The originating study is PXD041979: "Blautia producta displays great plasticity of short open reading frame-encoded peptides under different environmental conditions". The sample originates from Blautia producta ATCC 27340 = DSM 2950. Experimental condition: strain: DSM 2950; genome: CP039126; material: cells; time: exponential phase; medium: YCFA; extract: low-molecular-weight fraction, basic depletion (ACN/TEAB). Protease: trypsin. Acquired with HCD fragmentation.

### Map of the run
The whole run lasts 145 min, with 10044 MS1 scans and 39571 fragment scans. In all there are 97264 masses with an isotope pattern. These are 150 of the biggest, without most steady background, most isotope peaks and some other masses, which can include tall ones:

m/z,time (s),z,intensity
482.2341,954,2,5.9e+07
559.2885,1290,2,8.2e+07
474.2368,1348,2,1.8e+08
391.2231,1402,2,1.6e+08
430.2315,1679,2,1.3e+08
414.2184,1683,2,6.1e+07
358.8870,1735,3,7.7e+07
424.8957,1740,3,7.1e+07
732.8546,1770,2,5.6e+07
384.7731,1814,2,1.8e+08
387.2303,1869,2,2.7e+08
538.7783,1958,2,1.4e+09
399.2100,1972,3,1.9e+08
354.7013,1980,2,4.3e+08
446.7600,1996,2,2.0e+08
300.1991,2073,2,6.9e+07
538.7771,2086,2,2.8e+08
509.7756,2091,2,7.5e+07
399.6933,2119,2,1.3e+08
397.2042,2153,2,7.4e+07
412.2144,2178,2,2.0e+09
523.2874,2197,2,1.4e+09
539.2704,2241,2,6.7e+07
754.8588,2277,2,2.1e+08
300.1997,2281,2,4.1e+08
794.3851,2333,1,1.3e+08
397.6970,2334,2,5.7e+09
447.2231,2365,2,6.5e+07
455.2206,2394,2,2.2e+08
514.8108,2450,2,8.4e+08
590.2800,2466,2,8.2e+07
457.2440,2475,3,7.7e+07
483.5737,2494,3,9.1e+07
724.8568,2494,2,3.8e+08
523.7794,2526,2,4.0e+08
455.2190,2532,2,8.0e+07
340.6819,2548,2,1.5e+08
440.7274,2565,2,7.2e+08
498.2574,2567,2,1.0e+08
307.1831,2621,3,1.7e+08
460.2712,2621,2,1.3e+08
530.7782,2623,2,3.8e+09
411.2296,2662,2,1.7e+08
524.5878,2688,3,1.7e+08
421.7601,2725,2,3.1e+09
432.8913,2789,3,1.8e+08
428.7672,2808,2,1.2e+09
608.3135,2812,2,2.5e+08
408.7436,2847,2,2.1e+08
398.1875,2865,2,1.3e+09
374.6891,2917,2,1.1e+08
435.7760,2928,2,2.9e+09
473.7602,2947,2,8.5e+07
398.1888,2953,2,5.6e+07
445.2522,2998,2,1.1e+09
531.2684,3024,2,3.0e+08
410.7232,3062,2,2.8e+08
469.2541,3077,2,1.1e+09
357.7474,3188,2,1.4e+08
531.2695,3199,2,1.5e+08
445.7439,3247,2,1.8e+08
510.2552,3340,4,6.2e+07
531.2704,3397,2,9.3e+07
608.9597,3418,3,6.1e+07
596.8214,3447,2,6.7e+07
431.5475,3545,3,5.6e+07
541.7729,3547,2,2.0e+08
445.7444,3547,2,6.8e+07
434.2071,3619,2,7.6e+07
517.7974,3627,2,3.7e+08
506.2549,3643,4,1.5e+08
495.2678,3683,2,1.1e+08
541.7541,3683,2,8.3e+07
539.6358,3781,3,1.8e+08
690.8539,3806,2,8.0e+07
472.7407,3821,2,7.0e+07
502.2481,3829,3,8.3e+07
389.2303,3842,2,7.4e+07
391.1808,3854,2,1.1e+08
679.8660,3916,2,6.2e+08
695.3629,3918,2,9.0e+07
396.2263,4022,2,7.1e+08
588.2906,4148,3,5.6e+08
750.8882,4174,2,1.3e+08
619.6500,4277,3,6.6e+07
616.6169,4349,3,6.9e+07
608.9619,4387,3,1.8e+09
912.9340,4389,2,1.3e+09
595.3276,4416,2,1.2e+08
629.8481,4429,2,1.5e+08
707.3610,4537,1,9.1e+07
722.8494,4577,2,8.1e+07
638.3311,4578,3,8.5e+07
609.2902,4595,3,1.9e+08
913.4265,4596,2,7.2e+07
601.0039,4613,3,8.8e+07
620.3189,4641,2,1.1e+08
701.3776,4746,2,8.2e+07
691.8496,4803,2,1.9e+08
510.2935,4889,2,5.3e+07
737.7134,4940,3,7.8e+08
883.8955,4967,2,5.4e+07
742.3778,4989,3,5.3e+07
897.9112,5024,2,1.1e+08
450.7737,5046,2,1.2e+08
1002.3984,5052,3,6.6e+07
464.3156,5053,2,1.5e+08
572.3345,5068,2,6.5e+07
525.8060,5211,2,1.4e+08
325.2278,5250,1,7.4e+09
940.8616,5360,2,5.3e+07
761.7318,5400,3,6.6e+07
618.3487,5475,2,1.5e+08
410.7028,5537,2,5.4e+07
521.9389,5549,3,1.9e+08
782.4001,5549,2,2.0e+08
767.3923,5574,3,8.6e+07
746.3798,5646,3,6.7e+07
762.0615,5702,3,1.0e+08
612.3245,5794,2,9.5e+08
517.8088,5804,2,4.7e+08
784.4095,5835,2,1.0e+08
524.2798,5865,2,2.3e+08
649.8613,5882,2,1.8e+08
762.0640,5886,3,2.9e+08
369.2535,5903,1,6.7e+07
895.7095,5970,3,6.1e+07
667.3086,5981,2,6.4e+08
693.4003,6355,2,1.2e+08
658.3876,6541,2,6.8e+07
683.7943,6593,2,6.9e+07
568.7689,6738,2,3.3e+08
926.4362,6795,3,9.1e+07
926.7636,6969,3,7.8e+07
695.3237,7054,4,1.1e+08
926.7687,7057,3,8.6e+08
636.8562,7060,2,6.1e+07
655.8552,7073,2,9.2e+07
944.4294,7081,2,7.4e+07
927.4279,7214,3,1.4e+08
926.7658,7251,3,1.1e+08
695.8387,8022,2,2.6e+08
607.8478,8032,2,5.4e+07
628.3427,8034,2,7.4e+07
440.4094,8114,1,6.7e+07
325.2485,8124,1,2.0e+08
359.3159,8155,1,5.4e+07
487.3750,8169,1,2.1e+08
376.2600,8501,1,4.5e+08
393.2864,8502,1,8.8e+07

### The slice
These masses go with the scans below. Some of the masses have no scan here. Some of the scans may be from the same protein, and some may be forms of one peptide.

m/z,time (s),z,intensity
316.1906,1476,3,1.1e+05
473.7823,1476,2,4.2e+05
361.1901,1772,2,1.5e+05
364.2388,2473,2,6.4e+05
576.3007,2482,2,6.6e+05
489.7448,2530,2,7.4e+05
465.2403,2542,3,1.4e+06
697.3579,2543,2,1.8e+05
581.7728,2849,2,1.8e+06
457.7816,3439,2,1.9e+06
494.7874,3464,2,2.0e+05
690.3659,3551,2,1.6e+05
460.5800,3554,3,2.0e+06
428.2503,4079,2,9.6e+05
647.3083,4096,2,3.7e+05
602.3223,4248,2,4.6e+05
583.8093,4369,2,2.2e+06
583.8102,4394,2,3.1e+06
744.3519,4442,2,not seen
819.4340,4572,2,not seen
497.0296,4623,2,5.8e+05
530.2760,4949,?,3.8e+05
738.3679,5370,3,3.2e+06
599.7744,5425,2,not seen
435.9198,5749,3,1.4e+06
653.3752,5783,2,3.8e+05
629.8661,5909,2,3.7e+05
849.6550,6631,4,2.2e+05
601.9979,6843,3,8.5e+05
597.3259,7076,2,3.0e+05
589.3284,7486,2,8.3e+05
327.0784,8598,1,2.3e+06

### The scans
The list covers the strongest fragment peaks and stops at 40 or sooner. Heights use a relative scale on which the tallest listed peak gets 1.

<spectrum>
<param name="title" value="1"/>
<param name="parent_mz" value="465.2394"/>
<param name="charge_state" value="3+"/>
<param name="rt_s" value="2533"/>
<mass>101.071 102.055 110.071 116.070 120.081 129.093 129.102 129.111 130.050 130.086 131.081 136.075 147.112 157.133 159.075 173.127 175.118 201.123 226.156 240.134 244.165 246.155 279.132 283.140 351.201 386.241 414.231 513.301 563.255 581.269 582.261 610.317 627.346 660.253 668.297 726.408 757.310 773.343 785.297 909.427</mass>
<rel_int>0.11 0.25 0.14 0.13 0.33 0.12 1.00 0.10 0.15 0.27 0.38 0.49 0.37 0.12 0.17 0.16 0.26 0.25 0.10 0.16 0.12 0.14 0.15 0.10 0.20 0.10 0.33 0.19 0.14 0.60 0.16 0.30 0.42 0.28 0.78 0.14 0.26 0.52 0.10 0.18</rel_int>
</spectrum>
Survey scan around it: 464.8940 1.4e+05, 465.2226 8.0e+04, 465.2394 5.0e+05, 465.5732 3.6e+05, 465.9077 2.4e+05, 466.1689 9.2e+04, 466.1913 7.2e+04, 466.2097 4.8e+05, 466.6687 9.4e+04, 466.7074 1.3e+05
Candidate peptides:
- KGDIVNVSDGYAR [0.99]
Fragment annotation:
m/z 668.297: y6
m/z 581.269: y5
m/z 136.075: imm Y
m/z 627.346: b6
m/z 414.231: b4
m/z 610.317: b6-NH3
m/z 175.118: y1
m/z 513.301: b5
m/z 726.408: b7
m/z 246.155: y2
m/z 563.255: y5-H2O
m/z 386.241: a4
m/z 283.140: b3-H2O

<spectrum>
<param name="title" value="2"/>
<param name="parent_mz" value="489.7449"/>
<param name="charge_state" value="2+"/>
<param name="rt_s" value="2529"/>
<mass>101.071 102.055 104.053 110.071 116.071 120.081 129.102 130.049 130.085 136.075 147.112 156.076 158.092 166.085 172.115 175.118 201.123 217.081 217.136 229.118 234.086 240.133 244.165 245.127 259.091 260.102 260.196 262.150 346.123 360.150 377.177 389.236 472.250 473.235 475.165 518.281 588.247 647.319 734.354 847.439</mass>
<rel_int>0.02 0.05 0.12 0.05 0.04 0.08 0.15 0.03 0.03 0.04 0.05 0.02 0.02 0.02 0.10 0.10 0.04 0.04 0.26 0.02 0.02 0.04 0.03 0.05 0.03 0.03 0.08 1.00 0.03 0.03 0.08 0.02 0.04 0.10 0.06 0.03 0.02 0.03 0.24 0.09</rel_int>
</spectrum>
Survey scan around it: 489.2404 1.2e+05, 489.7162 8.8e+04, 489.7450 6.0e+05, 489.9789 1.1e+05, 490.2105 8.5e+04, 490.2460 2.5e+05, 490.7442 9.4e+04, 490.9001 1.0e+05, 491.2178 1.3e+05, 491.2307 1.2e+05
Candidate peptides:
- MLSEEEIK [0.99]
Fragment annotation:
m/z 217.136: a2
m/z 734.354: y6
m/z 129.102: y1-H2O
m/z 104.053: imm M
m/z 847.439: y7
m/z 260.196: y2
m/z 475.165: internal SEEE
m/z 245.127: b2
m/z 147.112: y1
m/z 102.055: imm E
m/z 518.281: y4
m/z 130.085: y1-NH3
m/z 346.123: internal SEE
m/z 647.319: y5
m/z 389.236: y3

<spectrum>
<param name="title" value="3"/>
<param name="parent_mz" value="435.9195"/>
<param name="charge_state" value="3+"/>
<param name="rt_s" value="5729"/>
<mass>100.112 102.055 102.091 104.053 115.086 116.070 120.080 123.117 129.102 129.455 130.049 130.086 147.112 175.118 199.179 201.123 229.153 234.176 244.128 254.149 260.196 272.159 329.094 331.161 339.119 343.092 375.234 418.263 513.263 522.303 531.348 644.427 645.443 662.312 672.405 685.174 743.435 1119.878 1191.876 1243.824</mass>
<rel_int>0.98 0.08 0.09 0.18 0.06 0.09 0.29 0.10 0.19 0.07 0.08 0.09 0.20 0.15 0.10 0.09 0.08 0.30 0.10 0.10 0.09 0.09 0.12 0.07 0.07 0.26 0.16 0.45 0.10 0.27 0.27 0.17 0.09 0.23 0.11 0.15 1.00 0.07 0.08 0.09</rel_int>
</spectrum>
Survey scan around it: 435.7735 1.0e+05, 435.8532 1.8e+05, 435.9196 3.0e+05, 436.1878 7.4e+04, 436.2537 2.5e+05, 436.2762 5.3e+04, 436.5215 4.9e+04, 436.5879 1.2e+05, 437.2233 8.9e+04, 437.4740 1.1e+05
Candidate peptides:
- KDSLSMLLSALK [0.99]
Fragment annotation:
m/z 418.263: y4
m/z 531.348: y5
m/z 662.312: b6
m/z 147.112: y1
m/z 129.102: y1-H2O
m/z 104.053: imm M
m/z 644.427: y6
m/z 254.149: internal LSA-H2O
m/z 513.263: b5-H2O
m/z 244.128: b2
m/z 260.196: y2
m/z 130.086: y1-NH3
m/z 272.159: internal LSA
m/z 201.123: y4-NH3^2
m/z 331.161: b3

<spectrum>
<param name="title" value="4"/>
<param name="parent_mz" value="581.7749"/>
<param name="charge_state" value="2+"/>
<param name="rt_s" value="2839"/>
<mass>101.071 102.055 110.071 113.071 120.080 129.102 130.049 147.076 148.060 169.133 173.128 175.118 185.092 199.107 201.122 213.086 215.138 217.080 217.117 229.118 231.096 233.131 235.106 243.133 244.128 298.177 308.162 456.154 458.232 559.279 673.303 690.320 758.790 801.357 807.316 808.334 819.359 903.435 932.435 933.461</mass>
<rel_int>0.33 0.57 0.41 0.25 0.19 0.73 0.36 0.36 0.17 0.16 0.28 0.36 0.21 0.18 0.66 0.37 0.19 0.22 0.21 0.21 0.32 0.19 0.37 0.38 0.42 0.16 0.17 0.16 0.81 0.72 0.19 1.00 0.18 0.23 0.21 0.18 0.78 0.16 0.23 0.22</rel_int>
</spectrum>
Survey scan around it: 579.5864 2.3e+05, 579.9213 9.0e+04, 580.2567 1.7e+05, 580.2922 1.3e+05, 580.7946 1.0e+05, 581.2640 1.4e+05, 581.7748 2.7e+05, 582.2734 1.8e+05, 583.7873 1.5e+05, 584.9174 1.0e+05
Candidate peptides:
- ETLEMTPADR [0.99]
Fragment annotation:
m/z 690.320: y6
m/z 458.232: y4
m/z 819.359: y7
m/z 559.279: y5
m/z 102.055: a1
m/z 243.133: internal LE
m/z 213.086: b2-H2O
m/z 175.118: y1
m/z 231.096: b2
m/z 932.435: y8
m/z 801.357: y7-H2O
m/z 215.138: internal TL
m/z 199.107: internal TP

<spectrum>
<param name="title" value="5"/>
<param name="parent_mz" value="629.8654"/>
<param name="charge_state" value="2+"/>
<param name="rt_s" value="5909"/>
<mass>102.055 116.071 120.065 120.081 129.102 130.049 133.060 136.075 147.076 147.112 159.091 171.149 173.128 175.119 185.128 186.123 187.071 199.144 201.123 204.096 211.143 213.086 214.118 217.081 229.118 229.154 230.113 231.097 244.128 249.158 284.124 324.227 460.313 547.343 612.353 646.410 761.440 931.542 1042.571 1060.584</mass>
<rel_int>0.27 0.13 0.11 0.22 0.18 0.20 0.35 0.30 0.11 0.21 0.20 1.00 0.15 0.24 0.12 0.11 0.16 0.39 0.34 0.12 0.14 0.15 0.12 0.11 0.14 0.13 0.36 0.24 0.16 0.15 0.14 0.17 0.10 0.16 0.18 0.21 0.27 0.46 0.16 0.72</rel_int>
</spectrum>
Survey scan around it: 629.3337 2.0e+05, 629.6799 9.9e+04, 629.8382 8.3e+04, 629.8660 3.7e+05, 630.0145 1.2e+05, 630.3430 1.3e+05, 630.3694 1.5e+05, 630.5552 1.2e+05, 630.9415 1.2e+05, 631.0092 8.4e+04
Candidate peptides:
- VVEGLDVSSLLK [0.99]
Fragment annotation:
m/z 171.149: a2
m/z 1060.584: y10
m/z 931.542: y9
m/z 199.144: b2
m/z 201.123: internal SL
m/z 102.055: imm E
m/z 761.440: y7
m/z 646.410: y6
m/z 147.112: y1
m/z 129.102: y1-H2O
m/z 187.071: internal EG
m/z 547.343: y5
m/z 1042.571: y10-H2O
m/z 173.128: internal SL-CO
m/z 229.118: internal VE
m/z 460.313: y4

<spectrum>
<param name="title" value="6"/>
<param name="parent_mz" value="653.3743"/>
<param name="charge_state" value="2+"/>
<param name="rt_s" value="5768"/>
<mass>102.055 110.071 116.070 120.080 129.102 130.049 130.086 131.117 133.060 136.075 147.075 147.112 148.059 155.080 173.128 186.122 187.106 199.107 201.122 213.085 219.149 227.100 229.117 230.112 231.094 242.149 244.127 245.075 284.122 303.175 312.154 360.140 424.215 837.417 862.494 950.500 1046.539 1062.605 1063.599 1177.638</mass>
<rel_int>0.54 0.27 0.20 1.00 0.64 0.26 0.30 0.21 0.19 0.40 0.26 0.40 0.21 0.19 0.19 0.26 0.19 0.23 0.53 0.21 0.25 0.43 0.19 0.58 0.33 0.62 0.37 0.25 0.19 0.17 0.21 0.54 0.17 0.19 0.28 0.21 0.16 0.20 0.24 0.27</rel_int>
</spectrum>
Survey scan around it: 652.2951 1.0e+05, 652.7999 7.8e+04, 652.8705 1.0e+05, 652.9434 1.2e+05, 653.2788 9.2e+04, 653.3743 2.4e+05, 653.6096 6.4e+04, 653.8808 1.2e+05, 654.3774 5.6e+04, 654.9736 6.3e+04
Candidate peptides:
- KDSLSMLLSALK [0.90]
Fragment annotation:
m/z 129.102: y1-H2O
m/z 227.100: b2-NH3
m/z 147.112: y1
m/z 244.127: b2
m/z 130.086: y1-NH3
m/z 862.494: y8
m/z 1177.638: y11
m/z 1063.599: y10 isotope
m/z 1062.605: y10
m/z 1046.539: b10

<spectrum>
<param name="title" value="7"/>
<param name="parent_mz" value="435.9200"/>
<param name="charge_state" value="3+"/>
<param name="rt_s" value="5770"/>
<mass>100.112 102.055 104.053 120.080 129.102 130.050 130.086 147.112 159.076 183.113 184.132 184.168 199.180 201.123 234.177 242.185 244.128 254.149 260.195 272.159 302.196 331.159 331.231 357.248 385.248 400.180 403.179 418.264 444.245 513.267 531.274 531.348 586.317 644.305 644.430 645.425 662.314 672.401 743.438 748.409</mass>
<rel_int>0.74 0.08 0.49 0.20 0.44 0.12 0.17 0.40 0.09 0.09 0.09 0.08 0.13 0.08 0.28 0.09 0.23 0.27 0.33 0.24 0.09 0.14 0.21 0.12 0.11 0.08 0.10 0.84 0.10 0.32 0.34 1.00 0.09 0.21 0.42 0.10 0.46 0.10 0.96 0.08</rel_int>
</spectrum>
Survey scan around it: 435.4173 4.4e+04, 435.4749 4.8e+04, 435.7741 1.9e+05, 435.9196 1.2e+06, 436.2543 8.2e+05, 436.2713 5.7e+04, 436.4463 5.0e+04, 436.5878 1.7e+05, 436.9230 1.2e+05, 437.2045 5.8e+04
Same precursor as scan 3. The peaks in common include that scan's b2, b3, b6, y1, y2, y4, y5 and y6.
Candidate peptides:
- KDSLSMLLSALK [0.99]
Fragment annotation:
m/z 531.348: y5
m/z 418.264: y4
m/z 104.053: imm M
m/z 662.314: b6
m/z 129.102: y1-H2O
m/z 644.430: y6
m/z 147.112: y1
m/z 531.274: b5
m/z 260.195: y2
m/z 513.267: b5-H2O
m/z 254.149: internal LSA-H2O
m/z 272.159: internal LSA
m/z 244.128: b2
m/z 331.231: y3
m/z 644.305: b6-H2O
m/z 130.086: y1-NH3
m/z 331.159: b3
m/z 403.179: internal DSLS
m/z 444.245: b4
m/z 159.076: internal SA
m/z 242.185: y2-H2O
m/z 201.123: y4-NH3^2

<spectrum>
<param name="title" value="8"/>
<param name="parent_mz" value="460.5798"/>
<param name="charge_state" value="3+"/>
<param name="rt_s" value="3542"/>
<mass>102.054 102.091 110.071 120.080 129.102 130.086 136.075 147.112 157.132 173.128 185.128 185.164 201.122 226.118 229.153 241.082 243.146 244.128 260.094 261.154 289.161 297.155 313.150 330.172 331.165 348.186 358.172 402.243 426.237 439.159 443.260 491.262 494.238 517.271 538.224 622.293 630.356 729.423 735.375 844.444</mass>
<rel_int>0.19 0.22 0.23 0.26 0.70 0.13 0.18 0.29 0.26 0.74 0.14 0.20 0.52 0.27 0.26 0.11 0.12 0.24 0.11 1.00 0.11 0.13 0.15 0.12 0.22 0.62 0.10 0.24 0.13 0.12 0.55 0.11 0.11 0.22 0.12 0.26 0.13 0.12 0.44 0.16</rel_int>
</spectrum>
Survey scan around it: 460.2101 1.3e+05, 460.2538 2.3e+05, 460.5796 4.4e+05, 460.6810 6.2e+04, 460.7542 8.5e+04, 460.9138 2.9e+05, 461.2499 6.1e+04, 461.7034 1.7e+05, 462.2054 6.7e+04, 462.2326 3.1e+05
Candidate peptides:
- IVADHDVIDIGGR [0.90]
Fragment annotation:
m/z 402.243: y4
m/z 110.071: imm H
m/z 517.271: y5
m/z 185.164: a2
m/z 844.444: y8
m/z 630.356: y6
m/z 729.423: y7
m/z 289.161: y3
m/z 491.262: y9^2

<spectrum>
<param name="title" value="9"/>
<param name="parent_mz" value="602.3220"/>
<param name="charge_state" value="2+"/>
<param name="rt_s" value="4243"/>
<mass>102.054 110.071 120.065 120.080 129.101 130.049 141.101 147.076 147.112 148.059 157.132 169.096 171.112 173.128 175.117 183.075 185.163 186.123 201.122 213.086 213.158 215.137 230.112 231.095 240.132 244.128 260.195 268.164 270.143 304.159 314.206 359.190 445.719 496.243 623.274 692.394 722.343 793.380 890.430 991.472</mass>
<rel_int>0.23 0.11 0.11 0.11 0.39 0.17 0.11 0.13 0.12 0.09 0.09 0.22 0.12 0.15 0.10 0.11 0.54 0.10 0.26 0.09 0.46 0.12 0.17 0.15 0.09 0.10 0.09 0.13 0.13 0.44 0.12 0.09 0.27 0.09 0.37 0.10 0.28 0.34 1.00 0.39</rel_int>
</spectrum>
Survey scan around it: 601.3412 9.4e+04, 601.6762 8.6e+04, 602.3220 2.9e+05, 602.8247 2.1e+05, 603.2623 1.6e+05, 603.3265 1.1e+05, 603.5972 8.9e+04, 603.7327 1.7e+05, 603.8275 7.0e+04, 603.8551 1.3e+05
Candidate peptides:
- VITPAVFGDER [0.99]
Fragment annotation:
m/z 890.430: y8
m/z 185.163: a2
m/z 213.158: b2
m/z 304.159: y2
m/z 991.472: y9
m/z 623.274: y5
m/z 793.380: y7
m/z 722.343: y6
m/z 445.719: y8^2
m/z 102.054: imm E
m/z 169.096: internal PA
m/z 268.164: internal PAV
m/z 270.143: internal TPA
m/z 314.206: b3
m/z 171.112: internal AV
m/z 215.137: internal IT
m/z 120.080: imm F
m/z 141.101: internal PA-CO
m/z 175.117: y1
m/z 496.243: y9^2

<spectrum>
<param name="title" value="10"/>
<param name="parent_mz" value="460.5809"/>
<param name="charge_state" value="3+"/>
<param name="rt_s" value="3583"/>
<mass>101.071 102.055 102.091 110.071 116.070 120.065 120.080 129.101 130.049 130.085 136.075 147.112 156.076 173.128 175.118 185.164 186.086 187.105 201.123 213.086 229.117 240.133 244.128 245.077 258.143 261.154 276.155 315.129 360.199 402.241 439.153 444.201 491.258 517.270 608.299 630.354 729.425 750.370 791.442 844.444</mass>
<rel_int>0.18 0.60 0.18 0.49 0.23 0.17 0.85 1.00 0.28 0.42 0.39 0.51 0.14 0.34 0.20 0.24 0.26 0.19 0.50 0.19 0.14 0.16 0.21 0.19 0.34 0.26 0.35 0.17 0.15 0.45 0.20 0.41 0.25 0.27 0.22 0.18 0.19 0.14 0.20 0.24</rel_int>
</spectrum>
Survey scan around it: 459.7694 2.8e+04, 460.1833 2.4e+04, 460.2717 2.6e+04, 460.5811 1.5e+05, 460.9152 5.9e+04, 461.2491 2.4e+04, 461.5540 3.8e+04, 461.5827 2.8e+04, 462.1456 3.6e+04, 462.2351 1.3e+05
Same precursor as scan 8. Recurring here: that scan's y4, y5, y6, y7, y8 and y9^2.
Candidate peptides:
- IVADHDVIDIGGR [0.99]
Fragment annotation:
m/z 110.071: imm H
m/z 402.241: y4
m/z 517.270: y5
m/z 491.258: y9^2
m/z 844.444: y8
m/z 185.164: a2
m/z 439.153: internal ADHD
m/z 175.118: y1
m/z 729.425: y7
m/z 630.354: y6
m/z 750.370: b7

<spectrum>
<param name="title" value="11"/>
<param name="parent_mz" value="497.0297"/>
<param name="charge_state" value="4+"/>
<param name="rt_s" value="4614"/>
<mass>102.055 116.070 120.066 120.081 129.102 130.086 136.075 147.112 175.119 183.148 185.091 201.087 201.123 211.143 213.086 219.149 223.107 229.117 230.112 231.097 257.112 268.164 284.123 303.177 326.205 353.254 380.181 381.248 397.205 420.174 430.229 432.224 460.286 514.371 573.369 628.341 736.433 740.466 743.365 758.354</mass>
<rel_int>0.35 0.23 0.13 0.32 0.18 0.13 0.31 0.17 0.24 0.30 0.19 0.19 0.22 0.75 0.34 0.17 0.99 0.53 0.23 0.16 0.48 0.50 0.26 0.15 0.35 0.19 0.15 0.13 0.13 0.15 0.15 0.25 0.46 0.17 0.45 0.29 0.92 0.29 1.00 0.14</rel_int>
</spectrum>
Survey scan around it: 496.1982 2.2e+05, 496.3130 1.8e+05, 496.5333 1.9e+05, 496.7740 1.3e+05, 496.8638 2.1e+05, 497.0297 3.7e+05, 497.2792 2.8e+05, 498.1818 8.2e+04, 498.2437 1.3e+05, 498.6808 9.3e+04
Candidate peptides:
- VFPAHHSLDIQPEILIR [0.60]
Fragment annotation:
m/z 102.055: imm E
m/z 120.081: imm F
m/z 740.466: y6
m/z 175.119: y1
m/z 219.149: a2
m/z 514.371: y4

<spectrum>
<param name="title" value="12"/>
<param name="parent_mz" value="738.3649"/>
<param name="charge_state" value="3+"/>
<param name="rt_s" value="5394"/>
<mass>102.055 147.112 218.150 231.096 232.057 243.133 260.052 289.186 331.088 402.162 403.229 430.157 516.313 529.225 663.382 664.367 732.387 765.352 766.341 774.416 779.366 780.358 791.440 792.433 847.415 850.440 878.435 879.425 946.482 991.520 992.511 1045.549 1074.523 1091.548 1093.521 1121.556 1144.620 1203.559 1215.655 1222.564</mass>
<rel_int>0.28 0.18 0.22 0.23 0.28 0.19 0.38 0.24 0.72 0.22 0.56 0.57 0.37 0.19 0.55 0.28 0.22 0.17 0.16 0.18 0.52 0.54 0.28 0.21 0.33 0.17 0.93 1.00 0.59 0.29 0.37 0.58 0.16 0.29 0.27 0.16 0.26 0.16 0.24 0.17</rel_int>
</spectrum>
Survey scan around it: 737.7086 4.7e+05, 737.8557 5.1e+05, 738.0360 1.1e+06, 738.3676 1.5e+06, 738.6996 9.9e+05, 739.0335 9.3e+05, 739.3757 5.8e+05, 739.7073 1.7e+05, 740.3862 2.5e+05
Candidate peptides: no confident match

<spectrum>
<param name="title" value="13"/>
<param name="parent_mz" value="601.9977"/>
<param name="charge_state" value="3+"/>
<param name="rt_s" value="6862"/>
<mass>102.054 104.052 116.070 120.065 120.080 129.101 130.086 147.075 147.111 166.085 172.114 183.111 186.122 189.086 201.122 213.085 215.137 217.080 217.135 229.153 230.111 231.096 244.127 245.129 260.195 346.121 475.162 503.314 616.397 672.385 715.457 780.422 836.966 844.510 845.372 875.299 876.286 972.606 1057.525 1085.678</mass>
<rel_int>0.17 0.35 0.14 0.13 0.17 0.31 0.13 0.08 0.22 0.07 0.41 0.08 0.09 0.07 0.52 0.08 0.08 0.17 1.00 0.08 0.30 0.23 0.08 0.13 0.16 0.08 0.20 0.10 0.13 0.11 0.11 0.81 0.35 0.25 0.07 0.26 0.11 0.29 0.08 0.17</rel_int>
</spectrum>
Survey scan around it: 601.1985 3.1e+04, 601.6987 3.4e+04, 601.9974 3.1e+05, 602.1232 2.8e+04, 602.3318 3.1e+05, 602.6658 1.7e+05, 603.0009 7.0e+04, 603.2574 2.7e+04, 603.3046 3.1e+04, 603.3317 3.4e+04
Against scan 2, this peptide measures about 825.50 Da heavier. Recurring here: scan 2's b2, y1 and y2.
Candidate peptides:
- MLSEEEIKEVISGVLK [0.99]
Fragment annotation:
m/z 217.135: a2
m/z 780.422: y14^2
m/z 201.122: internal LS
m/z 104.052: imm M
m/z 836.966: y15^2
m/z 129.101: y1-H2O
m/z 972.606: y9
m/z 844.510: y8
m/z 147.111: y1
m/z 475.162: internal SEEE
m/z 217.080: internal SE
m/z 102.054: imm E
m/z 1085.678: y10
m/z 260.195: y2
m/z 245.129: b2
m/z 130.086: y1-NH3
m/z 616.397: y6
m/z 715.457: y7
m/z 672.385: y12^2
m/z 503.314: y5
m/z 346.121: internal SEE
m/z 244.127: internal SGV
m/z 183.111: internal LS-H2O
m/z 189.086: internal SE-CO

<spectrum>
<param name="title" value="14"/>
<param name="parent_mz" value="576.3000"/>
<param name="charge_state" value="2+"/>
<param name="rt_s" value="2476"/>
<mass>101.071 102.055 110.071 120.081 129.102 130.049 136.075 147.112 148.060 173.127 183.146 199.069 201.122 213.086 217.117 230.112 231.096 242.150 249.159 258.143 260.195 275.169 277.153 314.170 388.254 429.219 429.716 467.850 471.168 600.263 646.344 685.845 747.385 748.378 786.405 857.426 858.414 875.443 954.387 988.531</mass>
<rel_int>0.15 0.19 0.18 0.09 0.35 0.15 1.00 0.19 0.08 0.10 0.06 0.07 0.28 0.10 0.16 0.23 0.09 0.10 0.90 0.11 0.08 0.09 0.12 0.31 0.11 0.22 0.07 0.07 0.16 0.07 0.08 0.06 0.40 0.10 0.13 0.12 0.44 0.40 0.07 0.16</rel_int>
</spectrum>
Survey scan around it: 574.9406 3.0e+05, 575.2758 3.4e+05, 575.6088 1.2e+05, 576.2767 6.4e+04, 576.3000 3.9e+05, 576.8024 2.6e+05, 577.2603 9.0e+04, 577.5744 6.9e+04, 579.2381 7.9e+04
Candidate peptides:
- YLQTEELQK [0.99]
Fragment annotation:
m/z 136.075: imm Y
m/z 249.159: a2
m/z 858.414: y7-NH3
m/z 747.385: y6
m/z 875.443: y7
m/z 129.102: y1-H2O
m/z 230.112: internal QT
m/z 429.219: y7-H2O^2
m/z 102.055: imm E
m/z 147.112: y1
m/z 988.531: y8
m/z 101.071: imm Q
m/z 857.426: y7-H2O
m/z 277.153: b2
m/z 258.143: y2-NH3
m/z 388.254: y3
m/z 213.086: internal TE-H2O
m/z 242.150: internal LQ
m/z 231.096: internal TE
m/z 275.169: y2
m/z 646.344: y5
m/z 429.716: y7-NH3^2

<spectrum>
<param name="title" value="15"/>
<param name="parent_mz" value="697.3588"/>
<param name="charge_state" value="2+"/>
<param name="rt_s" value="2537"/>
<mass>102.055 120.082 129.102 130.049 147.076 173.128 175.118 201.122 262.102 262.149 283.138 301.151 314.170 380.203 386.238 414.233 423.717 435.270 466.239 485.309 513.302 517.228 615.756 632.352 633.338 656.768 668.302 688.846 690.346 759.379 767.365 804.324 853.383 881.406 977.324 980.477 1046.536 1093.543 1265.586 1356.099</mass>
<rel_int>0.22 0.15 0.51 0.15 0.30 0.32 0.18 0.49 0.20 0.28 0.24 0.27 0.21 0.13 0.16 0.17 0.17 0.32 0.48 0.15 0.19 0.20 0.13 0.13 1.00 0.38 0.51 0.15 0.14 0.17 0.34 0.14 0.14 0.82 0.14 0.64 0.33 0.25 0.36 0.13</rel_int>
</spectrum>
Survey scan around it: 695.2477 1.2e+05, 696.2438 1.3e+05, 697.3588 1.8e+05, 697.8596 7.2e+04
The same neutral mass as scan 1, in a different charge state and at about the same time. Shared peaks include that scan's b4, b5, y1 and y6.
Candidate peptides:
- KGDIVNVSDGYAR [0.99]
Fragment annotation:
m/z 881.406: y8
m/z 980.477: y9
m/z 668.302: y6
m/z 466.239: y4
m/z 767.365: y7
m/z 301.151: b3
m/z 283.138: b3-H2O
m/z 513.302: b5
m/z 175.118: y1
m/z 414.233: b4
m/z 386.238: a4
m/z 688.846: prec-NH3^2
m/z 485.309: a5

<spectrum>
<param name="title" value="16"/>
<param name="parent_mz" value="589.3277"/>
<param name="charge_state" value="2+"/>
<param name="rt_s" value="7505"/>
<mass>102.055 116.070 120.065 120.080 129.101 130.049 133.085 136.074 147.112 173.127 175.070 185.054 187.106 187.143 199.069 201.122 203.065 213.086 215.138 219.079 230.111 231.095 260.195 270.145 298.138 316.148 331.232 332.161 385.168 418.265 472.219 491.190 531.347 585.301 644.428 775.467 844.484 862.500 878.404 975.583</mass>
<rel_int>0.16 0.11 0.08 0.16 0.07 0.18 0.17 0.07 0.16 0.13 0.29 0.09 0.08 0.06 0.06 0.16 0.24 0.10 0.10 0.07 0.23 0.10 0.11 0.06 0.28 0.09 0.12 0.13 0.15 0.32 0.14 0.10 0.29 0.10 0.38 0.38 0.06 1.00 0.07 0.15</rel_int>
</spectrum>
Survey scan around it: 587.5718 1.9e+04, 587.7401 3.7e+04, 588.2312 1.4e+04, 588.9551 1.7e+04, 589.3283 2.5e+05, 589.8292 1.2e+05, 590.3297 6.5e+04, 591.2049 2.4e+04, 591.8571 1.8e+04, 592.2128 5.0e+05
Relative to scan 3, this peptide measures about 128.10 Da lighter. Recurring here: scan 3's y1, y2, y4, y5 and y6. Moved by the same mass: scan 3's b3 to 203.065 (b2 here).
Candidate peptides:
- DSLSMLLSALK [0.99]
Fragment annotation:
m/z 862.500: y8
m/z 775.467: y7
m/z 644.428: y6
m/z 418.265: y4
m/z 531.347: y5
m/z 175.070: a2
m/z 298.138: b3-H2O
m/z 203.065: b2
m/z 201.122: internal SL
m/z 147.112: y1
m/z 385.168: b4-H2O
m/z 975.583: y9
m/z 173.127: internal SL-CO
m/z 332.161: internal LSM
m/z 331.232: y3
m/z 260.195: y2
m/z 185.054: b2-H2O
m/z 316.148: b3
m/z 129.101: y1-H2O
m/z 219.079: internal SM
m/z 844.484: y8-H2O

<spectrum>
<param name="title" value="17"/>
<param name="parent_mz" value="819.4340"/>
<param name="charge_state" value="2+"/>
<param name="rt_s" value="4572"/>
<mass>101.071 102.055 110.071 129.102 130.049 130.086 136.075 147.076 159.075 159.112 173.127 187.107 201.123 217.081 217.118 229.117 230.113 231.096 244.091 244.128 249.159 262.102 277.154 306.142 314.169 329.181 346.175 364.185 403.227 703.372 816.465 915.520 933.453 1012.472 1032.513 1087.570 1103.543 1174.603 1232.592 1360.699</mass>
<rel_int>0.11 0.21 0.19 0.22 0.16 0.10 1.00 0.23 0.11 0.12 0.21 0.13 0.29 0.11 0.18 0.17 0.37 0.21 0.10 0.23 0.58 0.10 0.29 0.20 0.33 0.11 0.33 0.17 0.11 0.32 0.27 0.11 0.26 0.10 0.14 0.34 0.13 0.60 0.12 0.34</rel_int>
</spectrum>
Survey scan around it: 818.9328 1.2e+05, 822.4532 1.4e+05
Candidate peptides:
- YLSVSGDVINSVQGAK at M+1 [0.99]
Fragment annotation:
m/z 136.075: imm Y
m/z 1174.603: y12
m/z 249.159: a2
m/z 1360.699: y14
m/z 1087.570: y11
m/z 346.175: b3-H2O
m/z 703.372: y7
m/z 277.154: b2
m/z 201.123: y2-NH3
m/z 244.128: internal VSG
m/z 129.102: y1-H2O
m/z 364.185: b3
m/z 187.107: internal SV
m/z 159.112: internal SV-CO
m/z 915.520: y9
m/z 403.227: y4
m/z 101.071: imm Q
m/z 130.086: y1-NH3

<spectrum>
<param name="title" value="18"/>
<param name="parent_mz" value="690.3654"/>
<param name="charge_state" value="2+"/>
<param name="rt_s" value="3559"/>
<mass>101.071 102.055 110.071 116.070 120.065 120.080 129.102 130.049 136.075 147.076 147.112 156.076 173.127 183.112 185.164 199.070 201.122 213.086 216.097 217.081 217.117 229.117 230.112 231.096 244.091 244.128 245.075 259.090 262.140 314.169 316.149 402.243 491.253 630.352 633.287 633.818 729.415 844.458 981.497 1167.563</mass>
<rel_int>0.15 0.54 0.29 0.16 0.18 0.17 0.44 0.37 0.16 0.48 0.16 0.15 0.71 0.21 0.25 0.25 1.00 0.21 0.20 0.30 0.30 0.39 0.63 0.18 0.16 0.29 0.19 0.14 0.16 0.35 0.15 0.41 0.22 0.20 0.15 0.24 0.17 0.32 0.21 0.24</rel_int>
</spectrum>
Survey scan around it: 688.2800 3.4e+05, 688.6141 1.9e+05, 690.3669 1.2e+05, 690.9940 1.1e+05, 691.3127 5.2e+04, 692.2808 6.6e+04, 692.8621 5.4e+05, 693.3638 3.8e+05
Same neutral mass as scan 8, in a different charge state and at about the same time. Recurring here: scan 8's y4, y6, y7, y8 and y9^2.
Candidate peptides:
- IVADHDVIDIGGR [0.99]
Fragment annotation:
m/z 402.243: y4
m/z 844.458: y8
m/z 110.071: imm H
m/z 185.164: a2
m/z 633.818: y12^2
m/z 1167.563: y11
m/z 491.253: y9^2
m/z 981.497: y9
m/z 630.352: y6
m/z 729.415: y7
m/z 633.287: b6-H2O

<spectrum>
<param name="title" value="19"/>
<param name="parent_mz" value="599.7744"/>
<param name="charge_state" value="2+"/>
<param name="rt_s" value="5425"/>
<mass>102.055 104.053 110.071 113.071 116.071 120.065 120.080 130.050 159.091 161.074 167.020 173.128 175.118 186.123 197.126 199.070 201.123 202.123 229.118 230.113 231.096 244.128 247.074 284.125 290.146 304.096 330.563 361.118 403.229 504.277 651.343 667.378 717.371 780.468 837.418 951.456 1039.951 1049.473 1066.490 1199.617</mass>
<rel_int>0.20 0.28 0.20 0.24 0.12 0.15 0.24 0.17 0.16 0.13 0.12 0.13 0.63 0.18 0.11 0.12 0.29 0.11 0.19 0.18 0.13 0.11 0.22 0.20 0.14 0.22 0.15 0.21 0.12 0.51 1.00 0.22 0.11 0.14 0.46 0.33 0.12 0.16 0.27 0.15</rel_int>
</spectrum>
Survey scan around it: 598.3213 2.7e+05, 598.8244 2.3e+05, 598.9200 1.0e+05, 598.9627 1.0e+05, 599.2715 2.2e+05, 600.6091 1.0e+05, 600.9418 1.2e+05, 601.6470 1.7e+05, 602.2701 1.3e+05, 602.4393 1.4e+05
Candidate peptides:
- MDNWFTIDR at M+1 [0.99]
Fragment annotation:
m/z 651.343: y5
m/z 175.118: y1
m/z 504.277: y4
m/z 837.418: y6
m/z 951.456: y7
m/z 201.123: internal ID-CO
m/z 104.053: imm M
m/z 1066.490: y8
m/z 120.080: imm F
m/z 247.074: b2
m/z 361.118: b3
m/z 229.118: internal ID
m/z 1049.473: y8-NH3
m/z 159.091: imm W
m/z 290.146: y2
m/z 403.229: y3
m/z 244.128: y4-NH3^2

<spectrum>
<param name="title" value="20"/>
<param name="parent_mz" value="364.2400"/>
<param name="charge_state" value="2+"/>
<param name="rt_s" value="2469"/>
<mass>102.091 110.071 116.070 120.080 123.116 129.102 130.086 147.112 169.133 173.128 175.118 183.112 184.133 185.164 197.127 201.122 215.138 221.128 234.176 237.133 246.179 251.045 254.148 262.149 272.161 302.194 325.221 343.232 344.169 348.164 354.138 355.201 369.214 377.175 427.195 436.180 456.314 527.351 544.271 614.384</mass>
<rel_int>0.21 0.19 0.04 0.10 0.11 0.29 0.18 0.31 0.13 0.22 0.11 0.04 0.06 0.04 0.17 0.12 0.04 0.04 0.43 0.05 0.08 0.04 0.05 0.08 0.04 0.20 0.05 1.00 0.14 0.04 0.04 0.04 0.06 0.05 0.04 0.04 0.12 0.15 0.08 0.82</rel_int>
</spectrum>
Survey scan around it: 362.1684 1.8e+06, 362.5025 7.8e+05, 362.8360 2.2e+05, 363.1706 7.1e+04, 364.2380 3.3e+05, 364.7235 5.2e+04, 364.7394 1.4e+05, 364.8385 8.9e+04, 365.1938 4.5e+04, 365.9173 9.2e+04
Candidate peptides:
- ISALPVK [0.98]
Fragment annotation:
m/z 343.232: y3
m/z 614.384: y6
m/z 147.112: y1
m/z 129.102: y1-H2O
m/z 173.128: a2
m/z 130.086: y1-NH3
m/z 197.127: internal PV
m/z 527.351: y5
m/z 169.133: internal PV-CO
m/z 201.122: b2
m/z 456.314: y4
m/z 246.179: y2
m/z 369.214: internal SALP
m/z 254.148: b3-H2O
m/z 325.221: y3-H2O
m/z 272.161: b3
m/z 183.112: b2-H2O

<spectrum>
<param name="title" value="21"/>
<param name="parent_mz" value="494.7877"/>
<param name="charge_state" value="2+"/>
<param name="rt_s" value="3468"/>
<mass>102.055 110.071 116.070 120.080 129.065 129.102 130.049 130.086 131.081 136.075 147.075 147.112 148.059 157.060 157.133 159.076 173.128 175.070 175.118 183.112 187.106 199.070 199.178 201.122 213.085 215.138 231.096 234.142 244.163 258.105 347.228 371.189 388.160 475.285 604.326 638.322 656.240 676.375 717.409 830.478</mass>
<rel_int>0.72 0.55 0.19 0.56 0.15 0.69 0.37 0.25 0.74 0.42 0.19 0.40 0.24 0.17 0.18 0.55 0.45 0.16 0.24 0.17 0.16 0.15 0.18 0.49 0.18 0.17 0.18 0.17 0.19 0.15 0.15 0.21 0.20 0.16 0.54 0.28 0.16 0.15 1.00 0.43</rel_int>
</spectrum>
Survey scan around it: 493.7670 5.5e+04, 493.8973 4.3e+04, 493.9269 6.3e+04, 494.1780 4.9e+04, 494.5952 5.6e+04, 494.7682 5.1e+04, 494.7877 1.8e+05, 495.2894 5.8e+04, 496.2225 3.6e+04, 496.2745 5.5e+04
Candidate peptides:
- SAILEQLSK [0.99]
Fragment annotation:
m/z 717.409: y6
m/z 131.081: a2
m/z 102.055: imm E
m/z 129.102: y1-H2O
m/z 159.076: b2
m/z 604.326: y5
m/z 147.112: y1
m/z 130.086: y1-NH3
m/z 371.189: internal LEQ
m/z 244.163: a3
m/z 234.142: y2
m/z 475.285: y4
m/z 347.228: y3

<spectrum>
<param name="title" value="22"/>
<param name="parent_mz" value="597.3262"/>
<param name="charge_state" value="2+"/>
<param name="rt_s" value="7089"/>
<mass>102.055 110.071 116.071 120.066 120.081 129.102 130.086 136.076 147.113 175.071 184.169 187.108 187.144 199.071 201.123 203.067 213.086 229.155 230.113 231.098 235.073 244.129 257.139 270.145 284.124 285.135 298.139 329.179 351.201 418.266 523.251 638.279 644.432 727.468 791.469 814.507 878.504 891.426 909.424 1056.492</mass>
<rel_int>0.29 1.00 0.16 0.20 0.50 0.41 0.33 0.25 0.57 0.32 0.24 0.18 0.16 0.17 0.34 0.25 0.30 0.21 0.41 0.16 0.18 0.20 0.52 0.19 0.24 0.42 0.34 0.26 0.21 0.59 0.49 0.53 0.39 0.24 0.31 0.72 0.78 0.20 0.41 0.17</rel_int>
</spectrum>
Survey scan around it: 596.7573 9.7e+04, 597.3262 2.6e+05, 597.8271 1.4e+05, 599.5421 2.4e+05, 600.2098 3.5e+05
Compared with scan 16, this peptide measures about 16.00 Da heavier. Shared peaks include scan 16's b2, y1, y4 and y6. Moved by the same mass: that scan's y7 to 791.469, y8 to 878.504.
Candidate peptides:
- DSLSM[Oxidation]LLSALK [0.99]
Fragment annotation:
m/z 878.504: y8
m/z 814.507: y8-CH4SO
m/z 418.266: y4
m/z 147.113: y1
m/z 129.102: y1-H2O
m/z 644.432: y6
m/z 298.139: b3-H2O
m/z 130.086: y1-NH3
m/z 175.071: a2
m/z 791.469: y7
m/z 203.067: b2
m/z 727.468: y7-CH4SO

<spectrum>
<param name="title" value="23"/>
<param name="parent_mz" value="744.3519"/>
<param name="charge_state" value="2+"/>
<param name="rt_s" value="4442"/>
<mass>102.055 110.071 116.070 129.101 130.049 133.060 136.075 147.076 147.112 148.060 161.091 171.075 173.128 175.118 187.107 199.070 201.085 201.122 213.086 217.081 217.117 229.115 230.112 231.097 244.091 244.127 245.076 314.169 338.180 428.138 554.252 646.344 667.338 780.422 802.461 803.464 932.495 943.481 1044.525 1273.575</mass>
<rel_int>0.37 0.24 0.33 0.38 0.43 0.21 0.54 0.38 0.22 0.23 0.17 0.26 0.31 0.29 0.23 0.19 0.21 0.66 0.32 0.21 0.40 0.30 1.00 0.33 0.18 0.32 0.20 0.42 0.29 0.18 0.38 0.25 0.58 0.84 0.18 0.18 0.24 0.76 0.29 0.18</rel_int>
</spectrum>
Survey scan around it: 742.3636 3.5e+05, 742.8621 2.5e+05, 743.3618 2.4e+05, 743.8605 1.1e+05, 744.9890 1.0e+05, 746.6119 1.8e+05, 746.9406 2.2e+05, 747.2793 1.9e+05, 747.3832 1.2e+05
Candidate peptides:
- VDDNTYIISEYR [0.99]
Fragment annotation:
m/z 780.422: y6
m/z 943.481: y7
m/z 667.338: y5
m/z 136.075: imm Y
m/z 554.252: y4
m/z 102.055: imm E
m/z 1044.525: y8
m/z 338.180: y2
m/z 175.118: y1
m/z 187.107: a2

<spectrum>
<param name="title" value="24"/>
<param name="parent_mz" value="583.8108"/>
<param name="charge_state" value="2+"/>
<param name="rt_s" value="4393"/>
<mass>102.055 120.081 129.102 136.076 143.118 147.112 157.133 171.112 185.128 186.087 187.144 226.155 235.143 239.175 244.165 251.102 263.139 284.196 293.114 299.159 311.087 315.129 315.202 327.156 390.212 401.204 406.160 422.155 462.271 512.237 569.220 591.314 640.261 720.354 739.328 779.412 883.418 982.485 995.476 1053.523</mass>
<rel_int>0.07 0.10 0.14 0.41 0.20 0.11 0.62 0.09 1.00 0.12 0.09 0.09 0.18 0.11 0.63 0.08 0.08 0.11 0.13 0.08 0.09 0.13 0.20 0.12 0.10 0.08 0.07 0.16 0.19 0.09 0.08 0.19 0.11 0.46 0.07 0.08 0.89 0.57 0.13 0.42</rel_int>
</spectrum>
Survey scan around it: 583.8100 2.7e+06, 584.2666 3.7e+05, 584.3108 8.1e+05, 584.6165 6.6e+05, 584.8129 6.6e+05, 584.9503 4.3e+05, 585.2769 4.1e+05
Candidate peptides:
- IAVYEEFAPK [0.99]
Fragment annotation:
m/z 185.128: b2
m/z 883.418: y7
m/z 244.165: y2
m/z 157.133: a2
m/z 982.485: y8
m/z 720.354: y6
m/z 1053.523: y9
m/z 136.076: imm Y
m/z 315.202: y3
m/z 143.118: internal AV-CO
m/z 462.271: y4
m/z 591.314: y5
m/z 235.143: internal VY-CO
m/z 422.155: internal YEE
m/z 129.102: y1-H2O
m/z 293.114: internal YE
m/z 147.112: y1
m/z 284.196: b3
m/z 120.081: imm F
m/z 226.155: y2-H2O
m/z 171.112: internal AV
m/z 569.220: internal YEEF
m/z 263.139: internal VY
m/z 102.055: imm E
m/z 406.160: internal EEF

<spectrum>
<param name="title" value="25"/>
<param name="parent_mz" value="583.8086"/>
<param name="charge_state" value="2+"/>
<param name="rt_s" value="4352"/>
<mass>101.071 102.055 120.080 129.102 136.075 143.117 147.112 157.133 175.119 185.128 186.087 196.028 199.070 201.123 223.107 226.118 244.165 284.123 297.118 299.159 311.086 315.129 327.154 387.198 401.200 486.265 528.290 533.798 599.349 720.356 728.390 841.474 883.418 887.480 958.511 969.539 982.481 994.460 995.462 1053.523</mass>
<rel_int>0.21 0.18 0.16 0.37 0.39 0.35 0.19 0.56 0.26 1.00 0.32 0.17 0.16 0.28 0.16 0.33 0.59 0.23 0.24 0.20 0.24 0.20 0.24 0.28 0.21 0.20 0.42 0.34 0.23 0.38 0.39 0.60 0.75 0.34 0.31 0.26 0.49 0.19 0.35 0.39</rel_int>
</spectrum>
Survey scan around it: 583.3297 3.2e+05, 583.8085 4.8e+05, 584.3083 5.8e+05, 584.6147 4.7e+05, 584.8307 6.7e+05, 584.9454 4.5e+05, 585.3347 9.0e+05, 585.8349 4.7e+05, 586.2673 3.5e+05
The same precursor as scan 24. Recurring here: that scan's b2, y1, y2, y6, y7, y8 and y9.
Candidate peptides:
- IAVYEEFAPK [0.99]
Fragment annotation:
m/z 185.128: b2
m/z 883.418: y7
m/z 244.165: y2
m/z 157.133: a2
m/z 982.481: y8
m/z 1053.523: y9
m/z 136.075: imm Y
m/z 720.356: y6
m/z 129.102: y1-H2O
m/z 147.112: y1
m/z 102.055: imm E
m/z 120.080: imm F

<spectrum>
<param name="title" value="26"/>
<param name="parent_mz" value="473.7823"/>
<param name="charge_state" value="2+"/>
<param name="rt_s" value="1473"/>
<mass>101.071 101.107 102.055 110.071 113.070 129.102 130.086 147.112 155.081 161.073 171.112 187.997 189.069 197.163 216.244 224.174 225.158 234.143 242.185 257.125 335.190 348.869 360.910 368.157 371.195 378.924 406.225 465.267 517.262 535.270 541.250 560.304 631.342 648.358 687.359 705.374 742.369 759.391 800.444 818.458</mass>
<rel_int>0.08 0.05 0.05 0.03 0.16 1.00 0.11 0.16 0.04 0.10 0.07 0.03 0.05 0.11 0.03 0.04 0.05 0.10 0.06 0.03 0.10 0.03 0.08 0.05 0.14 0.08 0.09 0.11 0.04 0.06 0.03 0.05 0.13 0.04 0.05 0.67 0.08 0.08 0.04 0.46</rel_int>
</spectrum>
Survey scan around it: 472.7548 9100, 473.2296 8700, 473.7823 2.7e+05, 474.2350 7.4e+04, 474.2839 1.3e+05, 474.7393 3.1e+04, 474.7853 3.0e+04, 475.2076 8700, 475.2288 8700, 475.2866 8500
Candidate peptides:
- KLGLEATSK [0.99]
Fragment annotation:
m/z 129.102: y1-H2O
m/z 705.374: y7
m/z 818.458: y8
m/z 147.112: y1
m/z 465.267: prec-NH3^2
m/z 130.086: y1-NH3
m/z 335.190: y3
m/z 234.143: y2
m/z 406.225: y4
m/z 171.112: internal LG
m/z 535.270: y5
m/z 242.185: b2
m/z 225.158: b2-NH3
m/z 102.055: imm E
m/z 687.359: y7-H2O
m/z 101.107: a1
m/z 648.358: y6
m/z 800.444: b8
m/z 224.174: b2-H2O
m/z 517.262: y5-H2O

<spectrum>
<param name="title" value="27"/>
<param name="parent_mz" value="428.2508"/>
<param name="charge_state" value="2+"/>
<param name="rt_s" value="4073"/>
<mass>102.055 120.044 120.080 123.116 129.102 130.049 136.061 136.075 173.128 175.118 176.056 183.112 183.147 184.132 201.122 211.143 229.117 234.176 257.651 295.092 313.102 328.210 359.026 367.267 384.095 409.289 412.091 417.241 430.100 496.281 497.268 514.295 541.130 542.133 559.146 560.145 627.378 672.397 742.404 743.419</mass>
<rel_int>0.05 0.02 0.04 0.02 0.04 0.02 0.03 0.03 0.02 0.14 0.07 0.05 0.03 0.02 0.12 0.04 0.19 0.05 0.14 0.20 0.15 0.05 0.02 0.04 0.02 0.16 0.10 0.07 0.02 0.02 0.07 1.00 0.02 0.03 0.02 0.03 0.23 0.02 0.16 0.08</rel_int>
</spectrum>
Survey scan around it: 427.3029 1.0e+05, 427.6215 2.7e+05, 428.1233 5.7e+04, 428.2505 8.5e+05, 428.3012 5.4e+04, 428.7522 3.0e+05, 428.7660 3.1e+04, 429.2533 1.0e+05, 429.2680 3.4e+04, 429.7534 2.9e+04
Candidate peptides:
- LDIPLER [0.99]
Fragment annotation:
m/z 514.295: y4
m/z 627.378: y5
m/z 229.117: b2
m/z 742.404: y6
m/z 175.118: y1
m/z 257.651: y4^2
m/z 201.122: a2
m/z 417.241: y3
m/z 497.268: y4-NH3
m/z 102.055: imm E
m/z 211.143: internal IP
m/z 183.147: internal IP-CO
m/z 496.281: y4-H2O

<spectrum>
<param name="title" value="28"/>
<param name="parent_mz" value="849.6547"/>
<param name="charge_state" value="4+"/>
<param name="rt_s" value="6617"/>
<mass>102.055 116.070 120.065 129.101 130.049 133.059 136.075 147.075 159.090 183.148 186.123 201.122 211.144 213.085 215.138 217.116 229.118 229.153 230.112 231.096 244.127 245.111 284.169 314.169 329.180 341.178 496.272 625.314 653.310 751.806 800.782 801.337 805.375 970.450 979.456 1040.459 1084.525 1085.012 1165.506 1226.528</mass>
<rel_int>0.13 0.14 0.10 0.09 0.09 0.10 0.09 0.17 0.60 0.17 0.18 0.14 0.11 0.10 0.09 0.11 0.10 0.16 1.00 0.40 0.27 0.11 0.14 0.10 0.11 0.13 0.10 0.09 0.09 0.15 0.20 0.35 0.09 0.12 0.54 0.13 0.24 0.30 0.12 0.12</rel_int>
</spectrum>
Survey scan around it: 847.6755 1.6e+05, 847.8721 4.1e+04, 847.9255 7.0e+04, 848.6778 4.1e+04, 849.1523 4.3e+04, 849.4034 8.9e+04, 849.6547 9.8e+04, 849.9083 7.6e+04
Candidate peptides:
- WNDPDIGIEWPLPQGMTEEELTISDKDHK at M+2 [0.60]
Fragment annotation:
m/z 159.090: imm W
m/z 979.456: y17^2
m/z 1084.525: y19^2
m/z 284.169: y2
m/z 102.055: imm E
m/z 1040.459: b9
m/z 1226.528: b10
m/z 970.450: y17-H2O^2
m/z 496.272: internal PDIGI
m/z 129.101: y1-H2O
m/z 625.314: internal PDIGIE
m/z 653.310: y17^3

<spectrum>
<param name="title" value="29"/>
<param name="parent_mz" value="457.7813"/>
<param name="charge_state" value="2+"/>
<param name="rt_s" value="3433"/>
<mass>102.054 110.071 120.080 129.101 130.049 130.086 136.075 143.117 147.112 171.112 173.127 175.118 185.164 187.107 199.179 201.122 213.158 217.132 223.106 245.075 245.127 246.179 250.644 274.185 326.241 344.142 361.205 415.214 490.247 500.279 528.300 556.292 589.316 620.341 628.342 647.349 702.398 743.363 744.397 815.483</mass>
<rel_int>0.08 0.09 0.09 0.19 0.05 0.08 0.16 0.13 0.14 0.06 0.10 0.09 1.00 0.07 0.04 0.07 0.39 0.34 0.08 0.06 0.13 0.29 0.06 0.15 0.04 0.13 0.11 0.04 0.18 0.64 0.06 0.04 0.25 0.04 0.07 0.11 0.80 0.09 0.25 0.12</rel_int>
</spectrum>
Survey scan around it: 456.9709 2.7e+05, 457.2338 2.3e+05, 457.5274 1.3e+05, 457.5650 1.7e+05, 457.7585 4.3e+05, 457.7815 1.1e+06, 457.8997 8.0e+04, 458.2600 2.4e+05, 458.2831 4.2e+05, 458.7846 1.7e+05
Candidate peptides:
- VILVEDVK [0.99]
Fragment annotation:
m/z 185.164: a2
m/z 702.398: y6
m/z 213.158: b2
m/z 246.179: y2
m/z 589.316: y5
m/z 129.101: y1-H2O
m/z 490.247: y4
m/z 147.112: y1
m/z 344.142: internal VED
m/z 815.483: y7
m/z 361.205: y3
m/z 130.086: y1-NH3
m/z 102.054: imm E
m/z 245.075: internal ED
m/z 326.241: b3

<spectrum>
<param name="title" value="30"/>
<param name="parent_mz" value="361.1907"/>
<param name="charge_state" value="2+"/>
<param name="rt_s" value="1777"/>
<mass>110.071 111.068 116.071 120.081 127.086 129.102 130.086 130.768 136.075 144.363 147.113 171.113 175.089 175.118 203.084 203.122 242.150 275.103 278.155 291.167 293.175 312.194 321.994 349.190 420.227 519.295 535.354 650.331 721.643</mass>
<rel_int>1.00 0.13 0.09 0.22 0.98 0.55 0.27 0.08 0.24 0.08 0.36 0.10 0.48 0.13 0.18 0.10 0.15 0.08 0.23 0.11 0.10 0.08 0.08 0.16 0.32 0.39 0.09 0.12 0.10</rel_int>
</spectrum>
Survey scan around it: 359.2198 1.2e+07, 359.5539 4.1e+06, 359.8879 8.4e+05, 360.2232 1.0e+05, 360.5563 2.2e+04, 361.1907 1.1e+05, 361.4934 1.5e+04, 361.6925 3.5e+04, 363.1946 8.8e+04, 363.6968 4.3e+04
Candidate peptides:
- AMVAAMK [0.99]
Fragment annotation:
m/z 129.102: y1-H2O
m/z 175.089: a2
m/z 519.295: y5
m/z 147.113: y1
m/z 420.227: y4
m/z 130.086: y1-NH3
m/z 278.155: y2
m/z 203.084: b2
m/z 349.190: y3
m/z 242.150: internal VAA
m/z 650.331: y6

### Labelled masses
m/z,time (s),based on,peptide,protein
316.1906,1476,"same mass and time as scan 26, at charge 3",KLGLEATSK,rplI
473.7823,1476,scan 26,KLGLEATSK,rplI
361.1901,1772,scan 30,AMVAAMK,GatB/YqeY domain-containing protein (A0ABX6JBZ7)
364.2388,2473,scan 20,ISALPVK,MBL fold metallo-hydrolase (A0ABX6JAF7)
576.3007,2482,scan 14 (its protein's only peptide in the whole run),YLQTEELQK,rfbD (rests on one peptide)
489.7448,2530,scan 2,MLSEEEIK,GatB/YqeY domain-containing protein (A0ABX6JBZ7)
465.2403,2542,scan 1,KGDIVNVSDGYAR,rplI
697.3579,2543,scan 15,KGDIVNVSDGYAR,rplI
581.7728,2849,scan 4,ETLEMTPADR,GatB/YqeY domain-containing protein (A0ABX6JBZ7)
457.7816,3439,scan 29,VILVEDVK,rplI
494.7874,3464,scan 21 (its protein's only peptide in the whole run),SAILEQLSK,eda (rests on one peptide)
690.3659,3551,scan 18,IVADHDVIDIGGR,MBL fold metallo-hydrolase (A0ABX6JAF7)
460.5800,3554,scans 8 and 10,IVADHDVIDIGGR,MBL fold metallo-hydrolase (A0ABX6JAF7)
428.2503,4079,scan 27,LDIPLER,Rpn family recombination-promoting nuclease/putative transposase (A0ABX6J631)
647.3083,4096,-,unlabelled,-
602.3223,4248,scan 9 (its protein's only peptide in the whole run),VITPAVFGDER,rfbC (rests on one peptide)
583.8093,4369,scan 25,IAVYEEFAPK,GatB/YqeY domain-containing protein (A0ABX6JBZ7)
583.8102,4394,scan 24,IAVYEEFAPK,GatB/YqeY domain-containing protein (A0ABX6JBZ7)
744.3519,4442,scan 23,VDDNTYIISEYR,MBL fold metallo-hydrolase (A0ABX6JAF7)
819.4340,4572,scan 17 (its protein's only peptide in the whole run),YLSVSGDVINSVQGAK at M+1,Peptidase (A0ABX6JFN9) (rests on one peptide)
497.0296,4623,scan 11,VFPAHHSLDIQPEILIR (uncertain),"MBL fold metallo-hydrolase (A0ABX6JAF7), if the peptide is right"
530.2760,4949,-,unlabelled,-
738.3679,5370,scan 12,unlabelled,-
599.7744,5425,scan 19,MDNWFTIDR at M+1,MBL fold metallo-hydrolase (A0ABX6JAF7)
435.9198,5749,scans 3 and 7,KDSLSMLLSALK,GatB/YqeY domain-containing protein (A0ABX6JBZ7)
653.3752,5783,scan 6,KDSLSMLLSALK,GatB/YqeY domain-containing protein (A0ABX6JBZ7)
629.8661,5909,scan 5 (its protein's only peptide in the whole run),VVEGLDVSSLLK,DUF4867 family protein (A0ABX6JCR2) (rests on one peptide)
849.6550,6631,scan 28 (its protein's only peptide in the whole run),WNDPDIGIEWPLPQGMTEEELTISDKDHK at M+2 (uncertain),"rfbC, if the peptide is right (rests on one peptide)"
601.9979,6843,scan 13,MLSEEEIKEVISGVLK,GatB/YqeY domain-containing protein (A0ABX6JBZ7)
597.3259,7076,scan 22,DSLSM[Oxidation]LLSALK,GatB/YqeY domain-containing protein (A0ABX6JBZ7)
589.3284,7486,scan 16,DSLSMLLSALK,GatB/YqeY domain-containing protein (A0ABX6JBZ7)
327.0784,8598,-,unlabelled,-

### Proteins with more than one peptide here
- Scans 1, 15, 26 and 29: 3 peptides of Large ribosomal subunit protein bL9 (rplI, A0ABX6JEU6). These scans cover residues 3-10, 15-27 and 34-42 of its 148 residues.
- Scans 2, 3, 4, 6, 7, 13, 16, 22, 24, 25 and 30: 7 peptides of GatB/YqeY domain-containing protein (GXM18_13005, A0ABX6JBZ7). These scans cover residues 10-16, 23-34, 62-71 and 82-107 of its 148 residues.
- Scans 8, 10, 18, 19, 20 and 23: 4 peptides of MBL fold metallo-hydrolase (GXM18_09950, A0ABX6JAF7). These scans cover residues 1-21, 132-144 and 199-205 of its 253 residues. Scan 11 may belong here too.